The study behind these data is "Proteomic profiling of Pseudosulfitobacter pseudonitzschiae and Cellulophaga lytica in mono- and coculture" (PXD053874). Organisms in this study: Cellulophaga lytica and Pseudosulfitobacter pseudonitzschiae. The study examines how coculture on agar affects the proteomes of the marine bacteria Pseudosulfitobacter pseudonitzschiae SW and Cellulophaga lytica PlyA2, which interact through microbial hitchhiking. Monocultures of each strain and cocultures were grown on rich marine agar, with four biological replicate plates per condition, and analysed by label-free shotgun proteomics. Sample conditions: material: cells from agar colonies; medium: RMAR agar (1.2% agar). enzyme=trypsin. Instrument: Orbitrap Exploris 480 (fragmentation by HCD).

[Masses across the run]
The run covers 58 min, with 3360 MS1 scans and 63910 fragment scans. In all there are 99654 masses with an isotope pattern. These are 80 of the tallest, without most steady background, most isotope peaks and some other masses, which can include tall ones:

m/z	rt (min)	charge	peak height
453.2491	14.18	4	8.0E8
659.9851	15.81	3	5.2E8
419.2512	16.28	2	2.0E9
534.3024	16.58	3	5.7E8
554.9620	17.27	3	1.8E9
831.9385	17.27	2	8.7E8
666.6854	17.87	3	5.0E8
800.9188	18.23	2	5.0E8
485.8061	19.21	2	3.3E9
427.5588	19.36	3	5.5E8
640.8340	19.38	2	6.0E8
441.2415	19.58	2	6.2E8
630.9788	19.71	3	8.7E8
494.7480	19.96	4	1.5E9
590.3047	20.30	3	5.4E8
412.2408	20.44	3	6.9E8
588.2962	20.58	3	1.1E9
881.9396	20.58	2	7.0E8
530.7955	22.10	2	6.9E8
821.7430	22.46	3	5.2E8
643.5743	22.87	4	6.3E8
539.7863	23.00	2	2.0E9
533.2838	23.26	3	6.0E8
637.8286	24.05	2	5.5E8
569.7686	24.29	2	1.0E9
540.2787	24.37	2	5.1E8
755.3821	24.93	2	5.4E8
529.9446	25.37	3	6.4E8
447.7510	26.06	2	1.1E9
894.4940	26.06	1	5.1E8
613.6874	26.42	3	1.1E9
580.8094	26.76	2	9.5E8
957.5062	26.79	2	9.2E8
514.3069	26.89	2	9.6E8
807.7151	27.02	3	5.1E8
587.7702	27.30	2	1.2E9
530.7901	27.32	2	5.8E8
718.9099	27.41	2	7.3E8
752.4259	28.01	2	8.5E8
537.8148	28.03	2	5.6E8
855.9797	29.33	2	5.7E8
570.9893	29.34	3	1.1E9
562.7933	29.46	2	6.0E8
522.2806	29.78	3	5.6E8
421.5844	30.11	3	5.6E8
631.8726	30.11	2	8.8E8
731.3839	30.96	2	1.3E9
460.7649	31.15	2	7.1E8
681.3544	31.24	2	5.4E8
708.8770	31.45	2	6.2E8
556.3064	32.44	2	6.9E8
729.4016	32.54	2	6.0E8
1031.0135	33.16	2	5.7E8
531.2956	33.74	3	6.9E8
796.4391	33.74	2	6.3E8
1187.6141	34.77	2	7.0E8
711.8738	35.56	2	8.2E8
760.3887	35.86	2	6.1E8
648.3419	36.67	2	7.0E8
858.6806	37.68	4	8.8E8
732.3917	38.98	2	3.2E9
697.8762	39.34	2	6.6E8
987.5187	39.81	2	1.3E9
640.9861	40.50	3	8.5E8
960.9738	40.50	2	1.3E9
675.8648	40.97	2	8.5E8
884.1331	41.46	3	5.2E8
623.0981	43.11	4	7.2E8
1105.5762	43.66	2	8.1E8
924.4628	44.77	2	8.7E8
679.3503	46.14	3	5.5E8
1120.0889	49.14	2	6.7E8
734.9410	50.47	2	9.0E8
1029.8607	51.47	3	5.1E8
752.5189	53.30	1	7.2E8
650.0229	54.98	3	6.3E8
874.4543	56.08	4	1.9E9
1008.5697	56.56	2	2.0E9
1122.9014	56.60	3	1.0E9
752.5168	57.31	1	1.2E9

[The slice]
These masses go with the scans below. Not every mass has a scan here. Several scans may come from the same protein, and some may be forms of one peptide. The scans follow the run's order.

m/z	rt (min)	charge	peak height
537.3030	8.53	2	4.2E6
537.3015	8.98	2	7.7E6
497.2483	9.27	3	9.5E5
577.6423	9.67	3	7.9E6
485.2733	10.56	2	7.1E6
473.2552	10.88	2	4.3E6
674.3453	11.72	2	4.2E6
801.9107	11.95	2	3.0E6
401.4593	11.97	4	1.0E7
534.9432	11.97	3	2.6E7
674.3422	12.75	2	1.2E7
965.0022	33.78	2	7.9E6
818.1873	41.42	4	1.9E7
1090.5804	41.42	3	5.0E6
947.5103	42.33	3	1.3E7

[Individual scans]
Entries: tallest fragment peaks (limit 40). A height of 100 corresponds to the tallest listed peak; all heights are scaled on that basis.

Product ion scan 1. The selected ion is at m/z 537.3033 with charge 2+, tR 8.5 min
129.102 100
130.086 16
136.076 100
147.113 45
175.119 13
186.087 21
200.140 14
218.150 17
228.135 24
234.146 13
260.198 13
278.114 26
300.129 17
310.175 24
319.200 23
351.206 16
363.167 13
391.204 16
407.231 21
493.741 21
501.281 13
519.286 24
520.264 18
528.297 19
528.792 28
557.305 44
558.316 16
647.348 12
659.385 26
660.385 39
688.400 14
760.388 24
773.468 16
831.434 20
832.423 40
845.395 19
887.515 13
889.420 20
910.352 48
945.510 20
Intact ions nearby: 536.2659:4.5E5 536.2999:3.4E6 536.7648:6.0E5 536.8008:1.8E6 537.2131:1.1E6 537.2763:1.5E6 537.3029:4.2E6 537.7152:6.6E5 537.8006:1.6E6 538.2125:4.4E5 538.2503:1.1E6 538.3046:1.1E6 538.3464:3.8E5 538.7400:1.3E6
Interpreted peaks:
y1 +K: 147.113
y2 +S: 234.146
y7: 832.423
y8 +L: 945.510
y1-H2O: 129.102
y1-NH3: 130.086
precursor-H2O^2: 528.297
precursor-NH3^2: 528.792
Sequences that fit:
#1 KLNDQLQSK 0.99
Source protein: Ribonuclease Y (rny, F0RFB2)

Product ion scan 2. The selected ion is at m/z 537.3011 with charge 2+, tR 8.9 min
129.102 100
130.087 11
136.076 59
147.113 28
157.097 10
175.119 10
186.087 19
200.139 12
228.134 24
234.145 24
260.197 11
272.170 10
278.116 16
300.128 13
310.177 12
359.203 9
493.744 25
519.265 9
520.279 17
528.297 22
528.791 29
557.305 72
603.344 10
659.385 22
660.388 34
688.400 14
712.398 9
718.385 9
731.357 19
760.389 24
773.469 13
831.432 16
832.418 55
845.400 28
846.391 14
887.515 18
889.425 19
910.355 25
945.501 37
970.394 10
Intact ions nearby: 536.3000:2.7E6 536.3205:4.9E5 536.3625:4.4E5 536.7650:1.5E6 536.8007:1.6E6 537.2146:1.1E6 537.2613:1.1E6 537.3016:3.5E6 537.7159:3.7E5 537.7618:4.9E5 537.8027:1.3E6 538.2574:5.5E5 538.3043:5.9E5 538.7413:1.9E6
Same precursor as scan 1 and at about the same time. Shared peaks include scan 1's y1, y2, y7 and y8.
Interpreted peaks:
y1 +K: 147.113
y2 +S: 234.145
y5 +QLQ: 603.344
y7 +ND: 832.418
y8 +L: 945.501
b6: 712.398
y1-H2O: 129.102
y1-NH3: 130.087
precursor-H2O^2: 528.297
precursor-NH3^2: 528.791
Sequences that fit:
#1 KLNDQLQSK 0.99
Source protein: Ribonuclease Y (rny, F0RFB2)

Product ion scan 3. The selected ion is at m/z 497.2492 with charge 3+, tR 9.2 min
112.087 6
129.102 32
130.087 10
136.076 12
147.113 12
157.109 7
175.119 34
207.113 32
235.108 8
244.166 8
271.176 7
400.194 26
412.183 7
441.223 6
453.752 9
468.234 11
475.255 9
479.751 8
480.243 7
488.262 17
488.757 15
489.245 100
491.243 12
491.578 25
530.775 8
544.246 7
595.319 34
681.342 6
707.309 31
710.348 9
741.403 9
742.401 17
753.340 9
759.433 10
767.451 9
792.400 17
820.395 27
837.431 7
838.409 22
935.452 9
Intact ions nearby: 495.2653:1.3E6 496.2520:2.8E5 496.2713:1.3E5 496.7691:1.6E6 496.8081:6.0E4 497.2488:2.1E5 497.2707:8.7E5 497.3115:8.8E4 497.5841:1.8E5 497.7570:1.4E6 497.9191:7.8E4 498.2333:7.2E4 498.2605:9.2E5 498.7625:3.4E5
Interpreted peaks:
y1 +K: 147.113
y5: 681.342
y8^2 +HKN: 530.775
y1-H2O: 129.102
y1-NH3: 130.087
b4-H2O: 412.183
precursor-H2O^3: 491.243
precursor-NH3^3: 491.578
Y immonium: 136.076
Sequences that fit:
#1 QSVDHKNEYLEK 0.80
Source protein: Ribonuclease Y (rny, F0RFB2), if the peptide is right

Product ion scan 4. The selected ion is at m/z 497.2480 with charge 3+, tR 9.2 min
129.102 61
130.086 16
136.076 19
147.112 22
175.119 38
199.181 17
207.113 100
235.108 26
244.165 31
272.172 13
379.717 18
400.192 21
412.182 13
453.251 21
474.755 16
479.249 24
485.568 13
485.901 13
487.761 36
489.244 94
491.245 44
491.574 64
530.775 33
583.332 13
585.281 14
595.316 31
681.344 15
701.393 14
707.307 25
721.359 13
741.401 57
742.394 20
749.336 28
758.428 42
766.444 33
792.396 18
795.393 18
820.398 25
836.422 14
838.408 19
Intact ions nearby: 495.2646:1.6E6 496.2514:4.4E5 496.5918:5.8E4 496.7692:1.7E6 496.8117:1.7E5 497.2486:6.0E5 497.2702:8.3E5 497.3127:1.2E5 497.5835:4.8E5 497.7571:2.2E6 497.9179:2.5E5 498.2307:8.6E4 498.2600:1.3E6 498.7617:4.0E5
Interpreted peaks:
y1 +K: 147.112
y5: 681.344
y6 +N: 795.393
y8^2 +HK: 530.775
y1-H2O: 129.102
y1-NH3: 130.086
b4-H2O: 412.182
precursor-H2O^3: 491.245
precursor-NH3^3: 491.574
Y immonium: 136.076
Sequences that fit:
#1 QSVDHKNEYLEK 0.85
Source protein: Ribonuclease Y (rny, F0RFB2)

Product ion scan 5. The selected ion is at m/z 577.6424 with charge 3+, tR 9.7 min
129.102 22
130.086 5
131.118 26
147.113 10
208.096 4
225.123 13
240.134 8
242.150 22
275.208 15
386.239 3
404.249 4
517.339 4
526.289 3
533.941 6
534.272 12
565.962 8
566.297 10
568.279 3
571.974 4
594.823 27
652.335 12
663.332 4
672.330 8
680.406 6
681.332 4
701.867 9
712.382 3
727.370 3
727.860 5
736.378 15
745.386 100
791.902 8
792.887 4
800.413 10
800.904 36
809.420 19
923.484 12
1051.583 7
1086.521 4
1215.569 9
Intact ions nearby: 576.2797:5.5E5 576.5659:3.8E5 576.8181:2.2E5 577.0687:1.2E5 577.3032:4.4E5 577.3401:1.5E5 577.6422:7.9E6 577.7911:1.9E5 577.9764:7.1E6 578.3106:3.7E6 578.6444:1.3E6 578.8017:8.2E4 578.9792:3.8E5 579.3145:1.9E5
Interpreted peaks:
y1 +K: 147.113
y2 +K: 275.208
y3 +E: 404.249
y4 +L: 517.339
y5 +Y: 680.406
y7 +NE: 923.484
y8 +K: 1051.583
y8^2: 526.289
y9^2 +H: 594.823
y10^2 +D: 652.335
y11^2 +V: 701.867
y12^2 +S: 745.386
y13^2 +Q: 809.420
b2 +LQ: 242.150
y1-H2O: 129.102
y1-NH3: 130.086
y3-H2O: 386.239
y12-H2O^2: 736.378
y13-H2O^2: 800.413
y13-NH3^2: 800.904
b2-NH3: 225.123
precursor-NH3^3: 571.974
Sequences that fit:
#1 LQSVDHKNEYLEKK 0.99
Source protein: Ribonuclease Y (rny, F0RFB2)

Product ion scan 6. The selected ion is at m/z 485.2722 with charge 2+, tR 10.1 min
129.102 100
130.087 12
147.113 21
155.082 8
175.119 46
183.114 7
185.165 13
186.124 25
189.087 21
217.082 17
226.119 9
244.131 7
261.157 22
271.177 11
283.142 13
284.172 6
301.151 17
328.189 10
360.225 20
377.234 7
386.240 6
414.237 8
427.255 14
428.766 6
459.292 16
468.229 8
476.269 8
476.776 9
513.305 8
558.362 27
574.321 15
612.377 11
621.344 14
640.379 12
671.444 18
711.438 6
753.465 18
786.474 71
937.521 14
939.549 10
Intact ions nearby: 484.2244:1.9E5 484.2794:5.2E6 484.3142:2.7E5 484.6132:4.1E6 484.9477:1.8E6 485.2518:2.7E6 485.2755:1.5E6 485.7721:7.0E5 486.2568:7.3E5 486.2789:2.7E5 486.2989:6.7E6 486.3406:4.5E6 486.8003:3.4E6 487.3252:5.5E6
Interpreted peaks:
y1 +K: 147.113
y2 +H: 284.172
y5 +DKL: 640.379
y6 +L: 753.465
y6^2: 377.234
b2 +SE: 217.082
y1-H2O: 129.102
y1-NH3: 130.087
a2: 189.087
precursor-H2O^2: 476.269
precursor-H2O^2 M+1: 476.776
Sequences that fit:
#1 SELDKLHK 0.99
Source protein: Ribonuclease Y (rny, F0RFB2)

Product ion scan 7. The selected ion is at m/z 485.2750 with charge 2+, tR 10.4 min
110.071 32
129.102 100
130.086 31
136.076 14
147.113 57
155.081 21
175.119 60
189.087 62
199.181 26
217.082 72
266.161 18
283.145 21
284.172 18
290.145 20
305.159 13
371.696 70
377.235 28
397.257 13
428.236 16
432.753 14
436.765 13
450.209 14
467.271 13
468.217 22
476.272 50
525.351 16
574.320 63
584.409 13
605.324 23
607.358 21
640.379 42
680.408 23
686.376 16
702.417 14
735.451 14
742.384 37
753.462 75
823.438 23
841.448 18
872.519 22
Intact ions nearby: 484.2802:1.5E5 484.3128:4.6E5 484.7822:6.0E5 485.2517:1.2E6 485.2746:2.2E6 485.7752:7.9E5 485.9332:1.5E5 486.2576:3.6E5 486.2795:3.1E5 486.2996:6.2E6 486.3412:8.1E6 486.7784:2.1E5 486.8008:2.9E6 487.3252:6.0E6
The same precursor as scan 6 and at about the same time. The peaks in common include that scan's b2, y1, y2, y5, y6 and y6^2.
Interpreted peaks:
y1 +K: 147.113
y2 +H: 284.172
y3 +L: 397.257
y4 +K: 525.351
y5 +D: 640.379
y6 +L: 753.462
y6^2: 377.235
b2 +SE: 217.082
b6: 686.376
b7 +H: 823.438
y1-H2O: 129.102
y1-NH3: 130.086
y2-H2O: 266.161
y6-H2O: 735.451
y7-H2O^2: 432.753
a2: 189.087
precursor-H2O^2: 476.272
H immonium: 110.071
Sequences that fit:
#1 SELDKLHK 0.99
Source protein: Ribonuclease Y (rny, F0RFB2)

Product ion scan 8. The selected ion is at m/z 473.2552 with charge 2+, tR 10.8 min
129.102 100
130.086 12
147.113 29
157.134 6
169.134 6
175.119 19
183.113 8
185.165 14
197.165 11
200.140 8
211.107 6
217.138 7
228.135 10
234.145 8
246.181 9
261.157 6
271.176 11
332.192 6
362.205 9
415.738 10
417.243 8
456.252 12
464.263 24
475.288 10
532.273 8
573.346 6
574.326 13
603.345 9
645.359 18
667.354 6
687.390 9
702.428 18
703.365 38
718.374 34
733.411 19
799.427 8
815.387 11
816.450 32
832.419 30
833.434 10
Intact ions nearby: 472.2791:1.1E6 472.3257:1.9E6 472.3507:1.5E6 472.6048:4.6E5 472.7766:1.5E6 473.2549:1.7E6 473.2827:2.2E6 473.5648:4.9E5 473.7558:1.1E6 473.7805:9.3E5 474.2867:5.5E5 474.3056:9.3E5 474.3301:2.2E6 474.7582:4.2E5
Compared with scan 2, the neutral mass is about 128.09 Da lighter. The peaks in common include that scan's y1, y2, y5 and y7.
Interpreted peaks:
y1 +K: 147.113
y2 +S: 234.145
y3 +Q: 362.205
y4 +L: 475.288
y5 +Q: 603.345
y6 +D: 718.374
y7 +N: 832.419
b2 +LN: 228.135
y1-H2O: 129.102
y1-NH3: 130.086
y7-NH3: 815.387
b2-NH3: 211.107
a2: 200.140
Sequences that fit:
#1 LNDQLQSK 0.99
Source protein: Ribonuclease Y (rny, F0RFB2)

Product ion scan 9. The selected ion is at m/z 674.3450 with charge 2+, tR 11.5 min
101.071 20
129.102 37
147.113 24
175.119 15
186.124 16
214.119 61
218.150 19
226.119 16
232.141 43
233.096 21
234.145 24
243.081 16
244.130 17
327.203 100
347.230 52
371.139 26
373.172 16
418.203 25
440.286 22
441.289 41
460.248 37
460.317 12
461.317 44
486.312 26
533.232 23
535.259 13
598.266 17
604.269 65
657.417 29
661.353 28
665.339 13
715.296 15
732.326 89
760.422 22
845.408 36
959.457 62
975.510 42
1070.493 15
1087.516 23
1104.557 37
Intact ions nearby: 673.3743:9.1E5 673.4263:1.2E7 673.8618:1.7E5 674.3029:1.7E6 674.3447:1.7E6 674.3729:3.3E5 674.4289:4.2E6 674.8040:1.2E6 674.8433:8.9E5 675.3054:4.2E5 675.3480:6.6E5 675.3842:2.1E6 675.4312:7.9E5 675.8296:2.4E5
Interpreted peaks:
y1 +K: 147.113
y2 +A: 218.150
y6: 661.353
y7 +V: 760.422
y9 +SQ: 975.510
y10 +E: 1104.557
b2 +DK: 244.130
b3 +E: 373.172
y1-H2O: 129.102
b2-H2O: 226.119
precursor-H2O^2: 665.339
Q immonium: 101.071
Sequences that fit:
#1 DKESQVSNELAK 0.99
Source protein: Ribonuclease Y (rny, F0RFB2)
Apparently also in the isolation window: EMQNLQADNER [z=2] - y1 175.119, y3 418.203, y4 533.232, y5 604.269, y6 732.326, y7 845.408, y8 959.457, y9 1087.516

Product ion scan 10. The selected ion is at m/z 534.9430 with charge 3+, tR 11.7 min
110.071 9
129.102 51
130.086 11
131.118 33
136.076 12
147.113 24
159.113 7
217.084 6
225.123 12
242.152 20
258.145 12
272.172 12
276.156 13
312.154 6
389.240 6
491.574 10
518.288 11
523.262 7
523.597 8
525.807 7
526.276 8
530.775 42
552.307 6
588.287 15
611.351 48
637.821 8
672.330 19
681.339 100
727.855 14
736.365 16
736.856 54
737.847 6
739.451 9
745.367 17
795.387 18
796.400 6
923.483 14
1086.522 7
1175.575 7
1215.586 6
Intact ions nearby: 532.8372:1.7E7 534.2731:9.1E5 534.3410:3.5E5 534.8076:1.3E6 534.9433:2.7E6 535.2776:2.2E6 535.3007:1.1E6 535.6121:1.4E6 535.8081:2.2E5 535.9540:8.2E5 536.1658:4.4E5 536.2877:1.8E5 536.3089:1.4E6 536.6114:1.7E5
Relative to scan 4, this peptide measures about 113.09 Da heavier. The peaks in common include that scan's y1, y5, y6 and y8^2.
Interpreted peaks:
y1 +K: 147.113
y2 +E: 276.156
y3 +L: 389.240
y4 +Y: 552.307
y5 +E: 681.339
y6 +N: 795.387
y7 +K: 923.483
y8^2 +H: 530.775
y9 +D: 1175.575
y9^2: 588.287
y10^2 +V: 637.821
y12^2 +QS: 745.367
b2 +LQ: 242.152
y1-H2O: 129.102
y1-NH3: 130.086
y2-H2O: 258.145
y11-H2O^2: 672.330
y12-H2O^2: 736.365
y12-NH3^2: 736.856
b2-NH3: 225.123
b3-NH3: 312.154
H immonium: 110.071
Y immonium: 136.076
Sequences that fit:
#1 LQSVDHKNEYLEK 0.99
Source protein: Ribonuclease Y (rny, F0RFB2)

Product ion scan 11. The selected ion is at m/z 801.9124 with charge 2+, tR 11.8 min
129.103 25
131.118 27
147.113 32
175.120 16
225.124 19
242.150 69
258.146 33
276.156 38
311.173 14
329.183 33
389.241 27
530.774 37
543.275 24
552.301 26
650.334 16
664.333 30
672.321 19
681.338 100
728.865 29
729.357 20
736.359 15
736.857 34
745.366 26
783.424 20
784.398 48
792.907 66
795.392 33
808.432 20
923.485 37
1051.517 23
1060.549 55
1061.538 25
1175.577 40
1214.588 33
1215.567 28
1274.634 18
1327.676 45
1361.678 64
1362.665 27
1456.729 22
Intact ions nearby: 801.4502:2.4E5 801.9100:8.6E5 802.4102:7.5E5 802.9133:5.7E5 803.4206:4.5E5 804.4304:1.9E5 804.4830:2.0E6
Same neutral mass as scan 10, in a different charge state and at about the same time. Shared peaks include that scan's y3, y4, y5, y6, y7, y8^2, y9 and y12^2.
Interpreted peaks:
y1 +K: 147.113
y2 +E: 276.156
y3 +L: 389.241
y4 +Y: 552.301
y5 +E: 681.338
y6 +N: 795.392
y7 +K: 923.485
y8 +H: 1060.549
y8^2: 530.774
y9 +D: 1175.577
y10 +V: 1274.634
y11 +S: 1361.678
y12^2 +Q: 745.366
b2 +LQ: 242.150
b3 +S: 329.183
b5 +VD: 543.275
b7 +HK: 808.432
b9 +NE: 1051.517
b10 +Y: 1214.588
b11 +L: 1327.676
b11^2: 664.333
b12 +E: 1456.729
b12^2: 728.865
y1-H2O: 129.103
y2-H2O: 258.146
y11-H2O^2: 672.321
y12-H2O^2: 736.359
y12-NH3^2: 736.857
b2-NH3: 225.124
b3-H2O: 311.173
precursor-H2O^2: 792.907
Sequences that fit:
#1 LQSVDHKNEYLEK 0.99
Source protein: Ribonuclease Y (rny, F0RFB2)

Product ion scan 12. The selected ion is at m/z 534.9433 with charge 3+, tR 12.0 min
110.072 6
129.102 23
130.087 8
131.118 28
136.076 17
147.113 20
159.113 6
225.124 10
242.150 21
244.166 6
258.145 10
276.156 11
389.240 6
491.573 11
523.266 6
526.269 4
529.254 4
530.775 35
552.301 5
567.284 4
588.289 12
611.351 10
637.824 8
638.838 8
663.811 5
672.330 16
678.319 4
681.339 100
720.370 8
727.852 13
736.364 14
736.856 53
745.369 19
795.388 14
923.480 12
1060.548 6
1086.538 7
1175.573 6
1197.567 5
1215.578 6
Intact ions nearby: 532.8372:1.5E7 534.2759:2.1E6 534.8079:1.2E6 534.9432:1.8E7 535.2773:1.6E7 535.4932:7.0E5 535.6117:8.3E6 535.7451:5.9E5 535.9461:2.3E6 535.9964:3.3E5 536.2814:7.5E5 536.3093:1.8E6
Same precursor as scan 10 and at about the same time. Recurring here: that scan's y5, y6, y7, y8^2, y9, y9^2, y10^2 and y12^2.
Interpreted peaks:
y1 +K: 147.113
y2 +E: 276.156
y3 +L: 389.240
y4 +Y: 552.301
y5 +E: 681.339
y6 +N: 795.388
y7 +K: 923.480
y8 +H: 1060.548
y8^2: 530.775
y9 +D: 1175.573
y9^2: 588.289
y10^2 +V: 637.824
y12^2 +QS: 745.369
b2 +LQ: 242.150
b9^2: 526.269
y1-H2O: 129.102
y1-NH3: 130.087
y2-H2O: 258.145
y11-H2O^2: 672.330
y12-H2O^2: 736.364
y12-NH3^2: 736.856
b2-NH3: 225.124
b10-NH3: 1197.567
H immonium: 110.072
Y immonium: 136.076
Sequences that fit:
#1 LQSVDHKNEYLEK 0.99
Source protein: Ribonuclease Y (rny, F0RFB2)

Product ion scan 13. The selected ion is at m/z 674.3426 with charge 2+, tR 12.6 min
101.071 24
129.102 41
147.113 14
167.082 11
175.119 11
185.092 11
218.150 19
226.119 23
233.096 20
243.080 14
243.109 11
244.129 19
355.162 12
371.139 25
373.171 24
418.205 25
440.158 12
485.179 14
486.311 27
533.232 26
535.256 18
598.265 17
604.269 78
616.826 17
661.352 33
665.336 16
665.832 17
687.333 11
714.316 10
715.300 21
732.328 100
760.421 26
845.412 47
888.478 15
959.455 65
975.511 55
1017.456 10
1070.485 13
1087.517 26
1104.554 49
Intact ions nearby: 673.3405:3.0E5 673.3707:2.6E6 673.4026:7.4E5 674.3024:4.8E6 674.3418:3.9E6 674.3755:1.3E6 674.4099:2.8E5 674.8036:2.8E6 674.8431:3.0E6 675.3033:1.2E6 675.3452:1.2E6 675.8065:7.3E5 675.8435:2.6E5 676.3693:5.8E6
The same precursor as scan 9. Shared peaks include that scan's b2, b3, y1, y2, y6, y7, y9 and y10.
Interpreted peaks:
y1 +K: 147.113
y2 +A: 218.150
y6: 661.352
y7 +V: 760.421
y8 +Q: 888.478
y9 +S: 975.511
y10 +E: 1104.554
y11^2 +K: 616.826
b2 +DK: 244.129
b3 +E: 373.171
b6 +SQV: 687.333
b9 +SNE: 1017.456
y1-H2O: 129.102
y10-NH3: 1087.517
b2-H2O: 226.119
b3-H2O: 355.162
precursor-H2O^2: 665.336
precursor-NH3^2: 665.832
Q immonium: 101.071
Sequences that fit:
#1 DKESQVSNELAK 0.99
Source protein: Ribonuclease Y (rny, F0RFB2)
Apparently also in the isolation window: EMQNLQADNER [z=2] - y1 175.119, y3 418.205, y4 533.232, y5 604.269, y6 732.328, y7 845.412, y8 959.455

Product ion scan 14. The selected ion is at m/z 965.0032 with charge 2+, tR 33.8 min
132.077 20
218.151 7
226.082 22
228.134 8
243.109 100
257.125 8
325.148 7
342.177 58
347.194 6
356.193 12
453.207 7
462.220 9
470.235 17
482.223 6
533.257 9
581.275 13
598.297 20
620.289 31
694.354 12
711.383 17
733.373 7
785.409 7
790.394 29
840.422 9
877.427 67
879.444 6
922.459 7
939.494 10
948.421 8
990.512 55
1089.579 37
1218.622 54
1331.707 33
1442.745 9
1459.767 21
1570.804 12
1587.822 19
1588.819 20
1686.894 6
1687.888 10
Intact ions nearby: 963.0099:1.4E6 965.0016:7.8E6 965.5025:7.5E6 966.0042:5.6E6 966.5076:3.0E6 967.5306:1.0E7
Interpreted peaks:
y2 +AK: 218.151
y3 +E: 347.194
y4 +D: 462.220
y5 +A: 533.257
y6 +S: 620.289
y7 +L: 733.373
y8 +G: 790.394
y9 +S: 877.427
y10 +I: 990.512
y11 +V: 1089.579
y12 +E: 1218.622
y13 +L: 1331.707
y14 +Q: 1459.767
y15 +Q: 1587.822
y16 +V: 1686.894
b2 +NQ: 243.109
b3 +V: 342.177
b4 +Q: 470.235
b5 +Q: 598.297
b6 +L: 711.383
b7 +E: 840.422
b8 +V: 939.494
y14-NH3: 1442.745
y15-NH3: 1570.804
y15-H2O^2: 785.409
b2-NH3: 226.082
b3-NH3: 325.148
b4-NH3: 453.207
b6-NH3: 694.354
b8-NH3: 922.459
int QV: 228.134
int QQ: 257.125
int QVQ: 356.193
y15 M+1: 1588.819
y16 M+1: 1687.888
Sequences that fit:
#1 NQVQQLEVISGLSADEAK 0.99
Source protein: Ribonuclease Y (rny, F0RFB2)

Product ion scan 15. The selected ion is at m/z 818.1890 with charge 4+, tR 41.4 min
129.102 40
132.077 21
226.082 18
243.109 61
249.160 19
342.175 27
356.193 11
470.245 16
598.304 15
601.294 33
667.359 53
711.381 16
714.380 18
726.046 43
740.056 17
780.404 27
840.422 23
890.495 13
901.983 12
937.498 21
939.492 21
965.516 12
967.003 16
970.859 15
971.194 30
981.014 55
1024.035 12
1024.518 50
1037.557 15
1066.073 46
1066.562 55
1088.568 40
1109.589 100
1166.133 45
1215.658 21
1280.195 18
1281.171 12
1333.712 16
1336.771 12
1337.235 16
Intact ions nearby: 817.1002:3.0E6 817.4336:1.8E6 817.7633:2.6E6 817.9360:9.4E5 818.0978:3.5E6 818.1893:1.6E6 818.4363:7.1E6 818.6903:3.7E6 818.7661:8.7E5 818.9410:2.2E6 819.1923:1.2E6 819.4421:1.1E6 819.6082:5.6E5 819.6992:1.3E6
Against scan 14, this peptide measures about 1340.74 Da heavier. Shared peaks include scan 14's b2, b3, b4, b5, b6, b7 and b8.
Interpreted peaks:
y8: 890.495
y16^2: 901.983
y17^2 +A: 937.498
y18^2 +S: 981.014
y19^2 +L: 1037.557
y20^2 +G: 1066.073
y21^2 +S: 1109.589
y21^3: 740.056
y22^2 +I: 1166.133
y23^2 +V: 1215.658
y24^2 +E: 1280.195
b2 +NQ: 243.109
b3 +V: 342.175
b4 +Q: 470.245
b5 +Q: 598.304
b6 +L: 711.381
b7 +E: 840.422
b8 +V: 939.492
y1-H2O: 129.102
b2-NH3: 226.082
int QVQ: 356.193
Sequences that fit:
#1 NQVQQLEVISGLSADEAKEQLVNSLKETAK 0.90
Source protein: Ribonuclease Y (rny, F0RFB2)

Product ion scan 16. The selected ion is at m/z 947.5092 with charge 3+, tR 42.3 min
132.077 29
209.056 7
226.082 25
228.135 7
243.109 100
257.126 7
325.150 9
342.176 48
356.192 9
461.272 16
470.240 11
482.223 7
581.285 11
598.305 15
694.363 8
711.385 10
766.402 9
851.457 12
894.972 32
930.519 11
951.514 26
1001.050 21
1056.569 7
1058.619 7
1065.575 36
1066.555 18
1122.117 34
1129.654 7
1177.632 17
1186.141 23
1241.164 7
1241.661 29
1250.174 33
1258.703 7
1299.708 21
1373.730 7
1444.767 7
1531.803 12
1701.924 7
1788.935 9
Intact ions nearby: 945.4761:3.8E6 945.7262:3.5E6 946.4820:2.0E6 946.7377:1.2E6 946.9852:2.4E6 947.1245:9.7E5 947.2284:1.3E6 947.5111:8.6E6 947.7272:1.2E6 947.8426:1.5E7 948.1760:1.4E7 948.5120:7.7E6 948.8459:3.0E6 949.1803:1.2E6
Relative to scan 15, the neutral mass is about 429.22 Da lighter. Recurring here: scan 15's b2, b3, b4, b5 and b6. Moved by the same mass, divided by the ion's charge: that scan's y8 to 461.272 (y4 here), y18^2 to 766.402 (y14^2 here), y20^2 to 851.457 (y16^2 here), y21^2 to 894.972 (y17^2 here), y22^2 to 951.514 (y18^2 here).
Interpreted peaks:
y4: 461.272
y8: 930.519
y9 +K: 1058.619
y10 +A: 1129.654
y11 +E: 1258.703
y12 +D: 1373.730
y13 +A: 1444.767
y14 +S: 1531.803
y14^2: 766.402
y16 +GL: 1701.924
y16^2: 851.457
y17 +S: 1788.935
y17^2: 894.972
y18^2 +I: 951.514
y19^2 +V: 1001.050
y20^2 +E: 1065.575
y21^2 +L: 1122.117
y22^2 +Q: 1186.141
y23^2 +Q: 1250.174
y24^2 +V: 1299.708
b2 +NQ: 243.109
b3 +V: 342.176
b4 +Q: 470.240
b5 +Q: 598.305
b6 +L: 711.385
y11-NH3: 1241.661
y20-H2O^2: 1056.569
y22-NH3^2: 1177.632
y23-H2O^2: 1241.164
b2-NH3: 226.082
b3-NH3: 325.150
b6-NH3: 694.363
int QV: 228.135
int QQ: 257.126
int QVQ: 356.192
Sequences that fit:
#1 NQVQQLEVISGLSADEAKEQLVNSLK 0.99
Source protein: Ribonuclease Y (rny, F0RFB2)

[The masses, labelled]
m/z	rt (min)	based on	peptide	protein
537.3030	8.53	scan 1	KLNDQLQSK	rny
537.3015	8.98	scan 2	KLNDQLQSK	rny
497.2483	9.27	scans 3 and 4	QSVDHKNEYLEK	rny
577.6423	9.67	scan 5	LQSVDHKNEYLEKK	rny
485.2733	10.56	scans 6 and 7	SELDKLHK	rny
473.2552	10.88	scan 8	LNDQLQSK	rny
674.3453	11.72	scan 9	DKESQVSNELAK	rny
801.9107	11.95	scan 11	LQSVDHKNEYLEK	rny
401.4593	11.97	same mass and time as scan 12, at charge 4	LQSVDHKNEYLEK	rny
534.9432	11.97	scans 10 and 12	LQSVDHKNEYLEK	rny
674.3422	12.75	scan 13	DKESQVSNELAK	rny
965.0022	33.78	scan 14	NQVQQLEVISGLSADEAK	rny
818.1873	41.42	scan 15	NQVQQLEVISGLSADEAKEQLVNSLKETAK	rny
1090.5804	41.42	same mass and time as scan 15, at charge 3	NQVQQLEVISGLSADEAKEQLVNSLKETAK	rny
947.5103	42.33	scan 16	NQVQQLEVISGLSADEAKEQLVNSLK	rny

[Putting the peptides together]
- Scans 1, 2, 4, 5, 6, 7, 8, 9, 10, 11, 12, 13, 14, 15 and 16: 10 peptides of Ribonuclease Y (rny, F0RFB2). These scans cover residues 94-105, 108-130 and 132-169 of its 523 residues. Scan 3 may belong here too.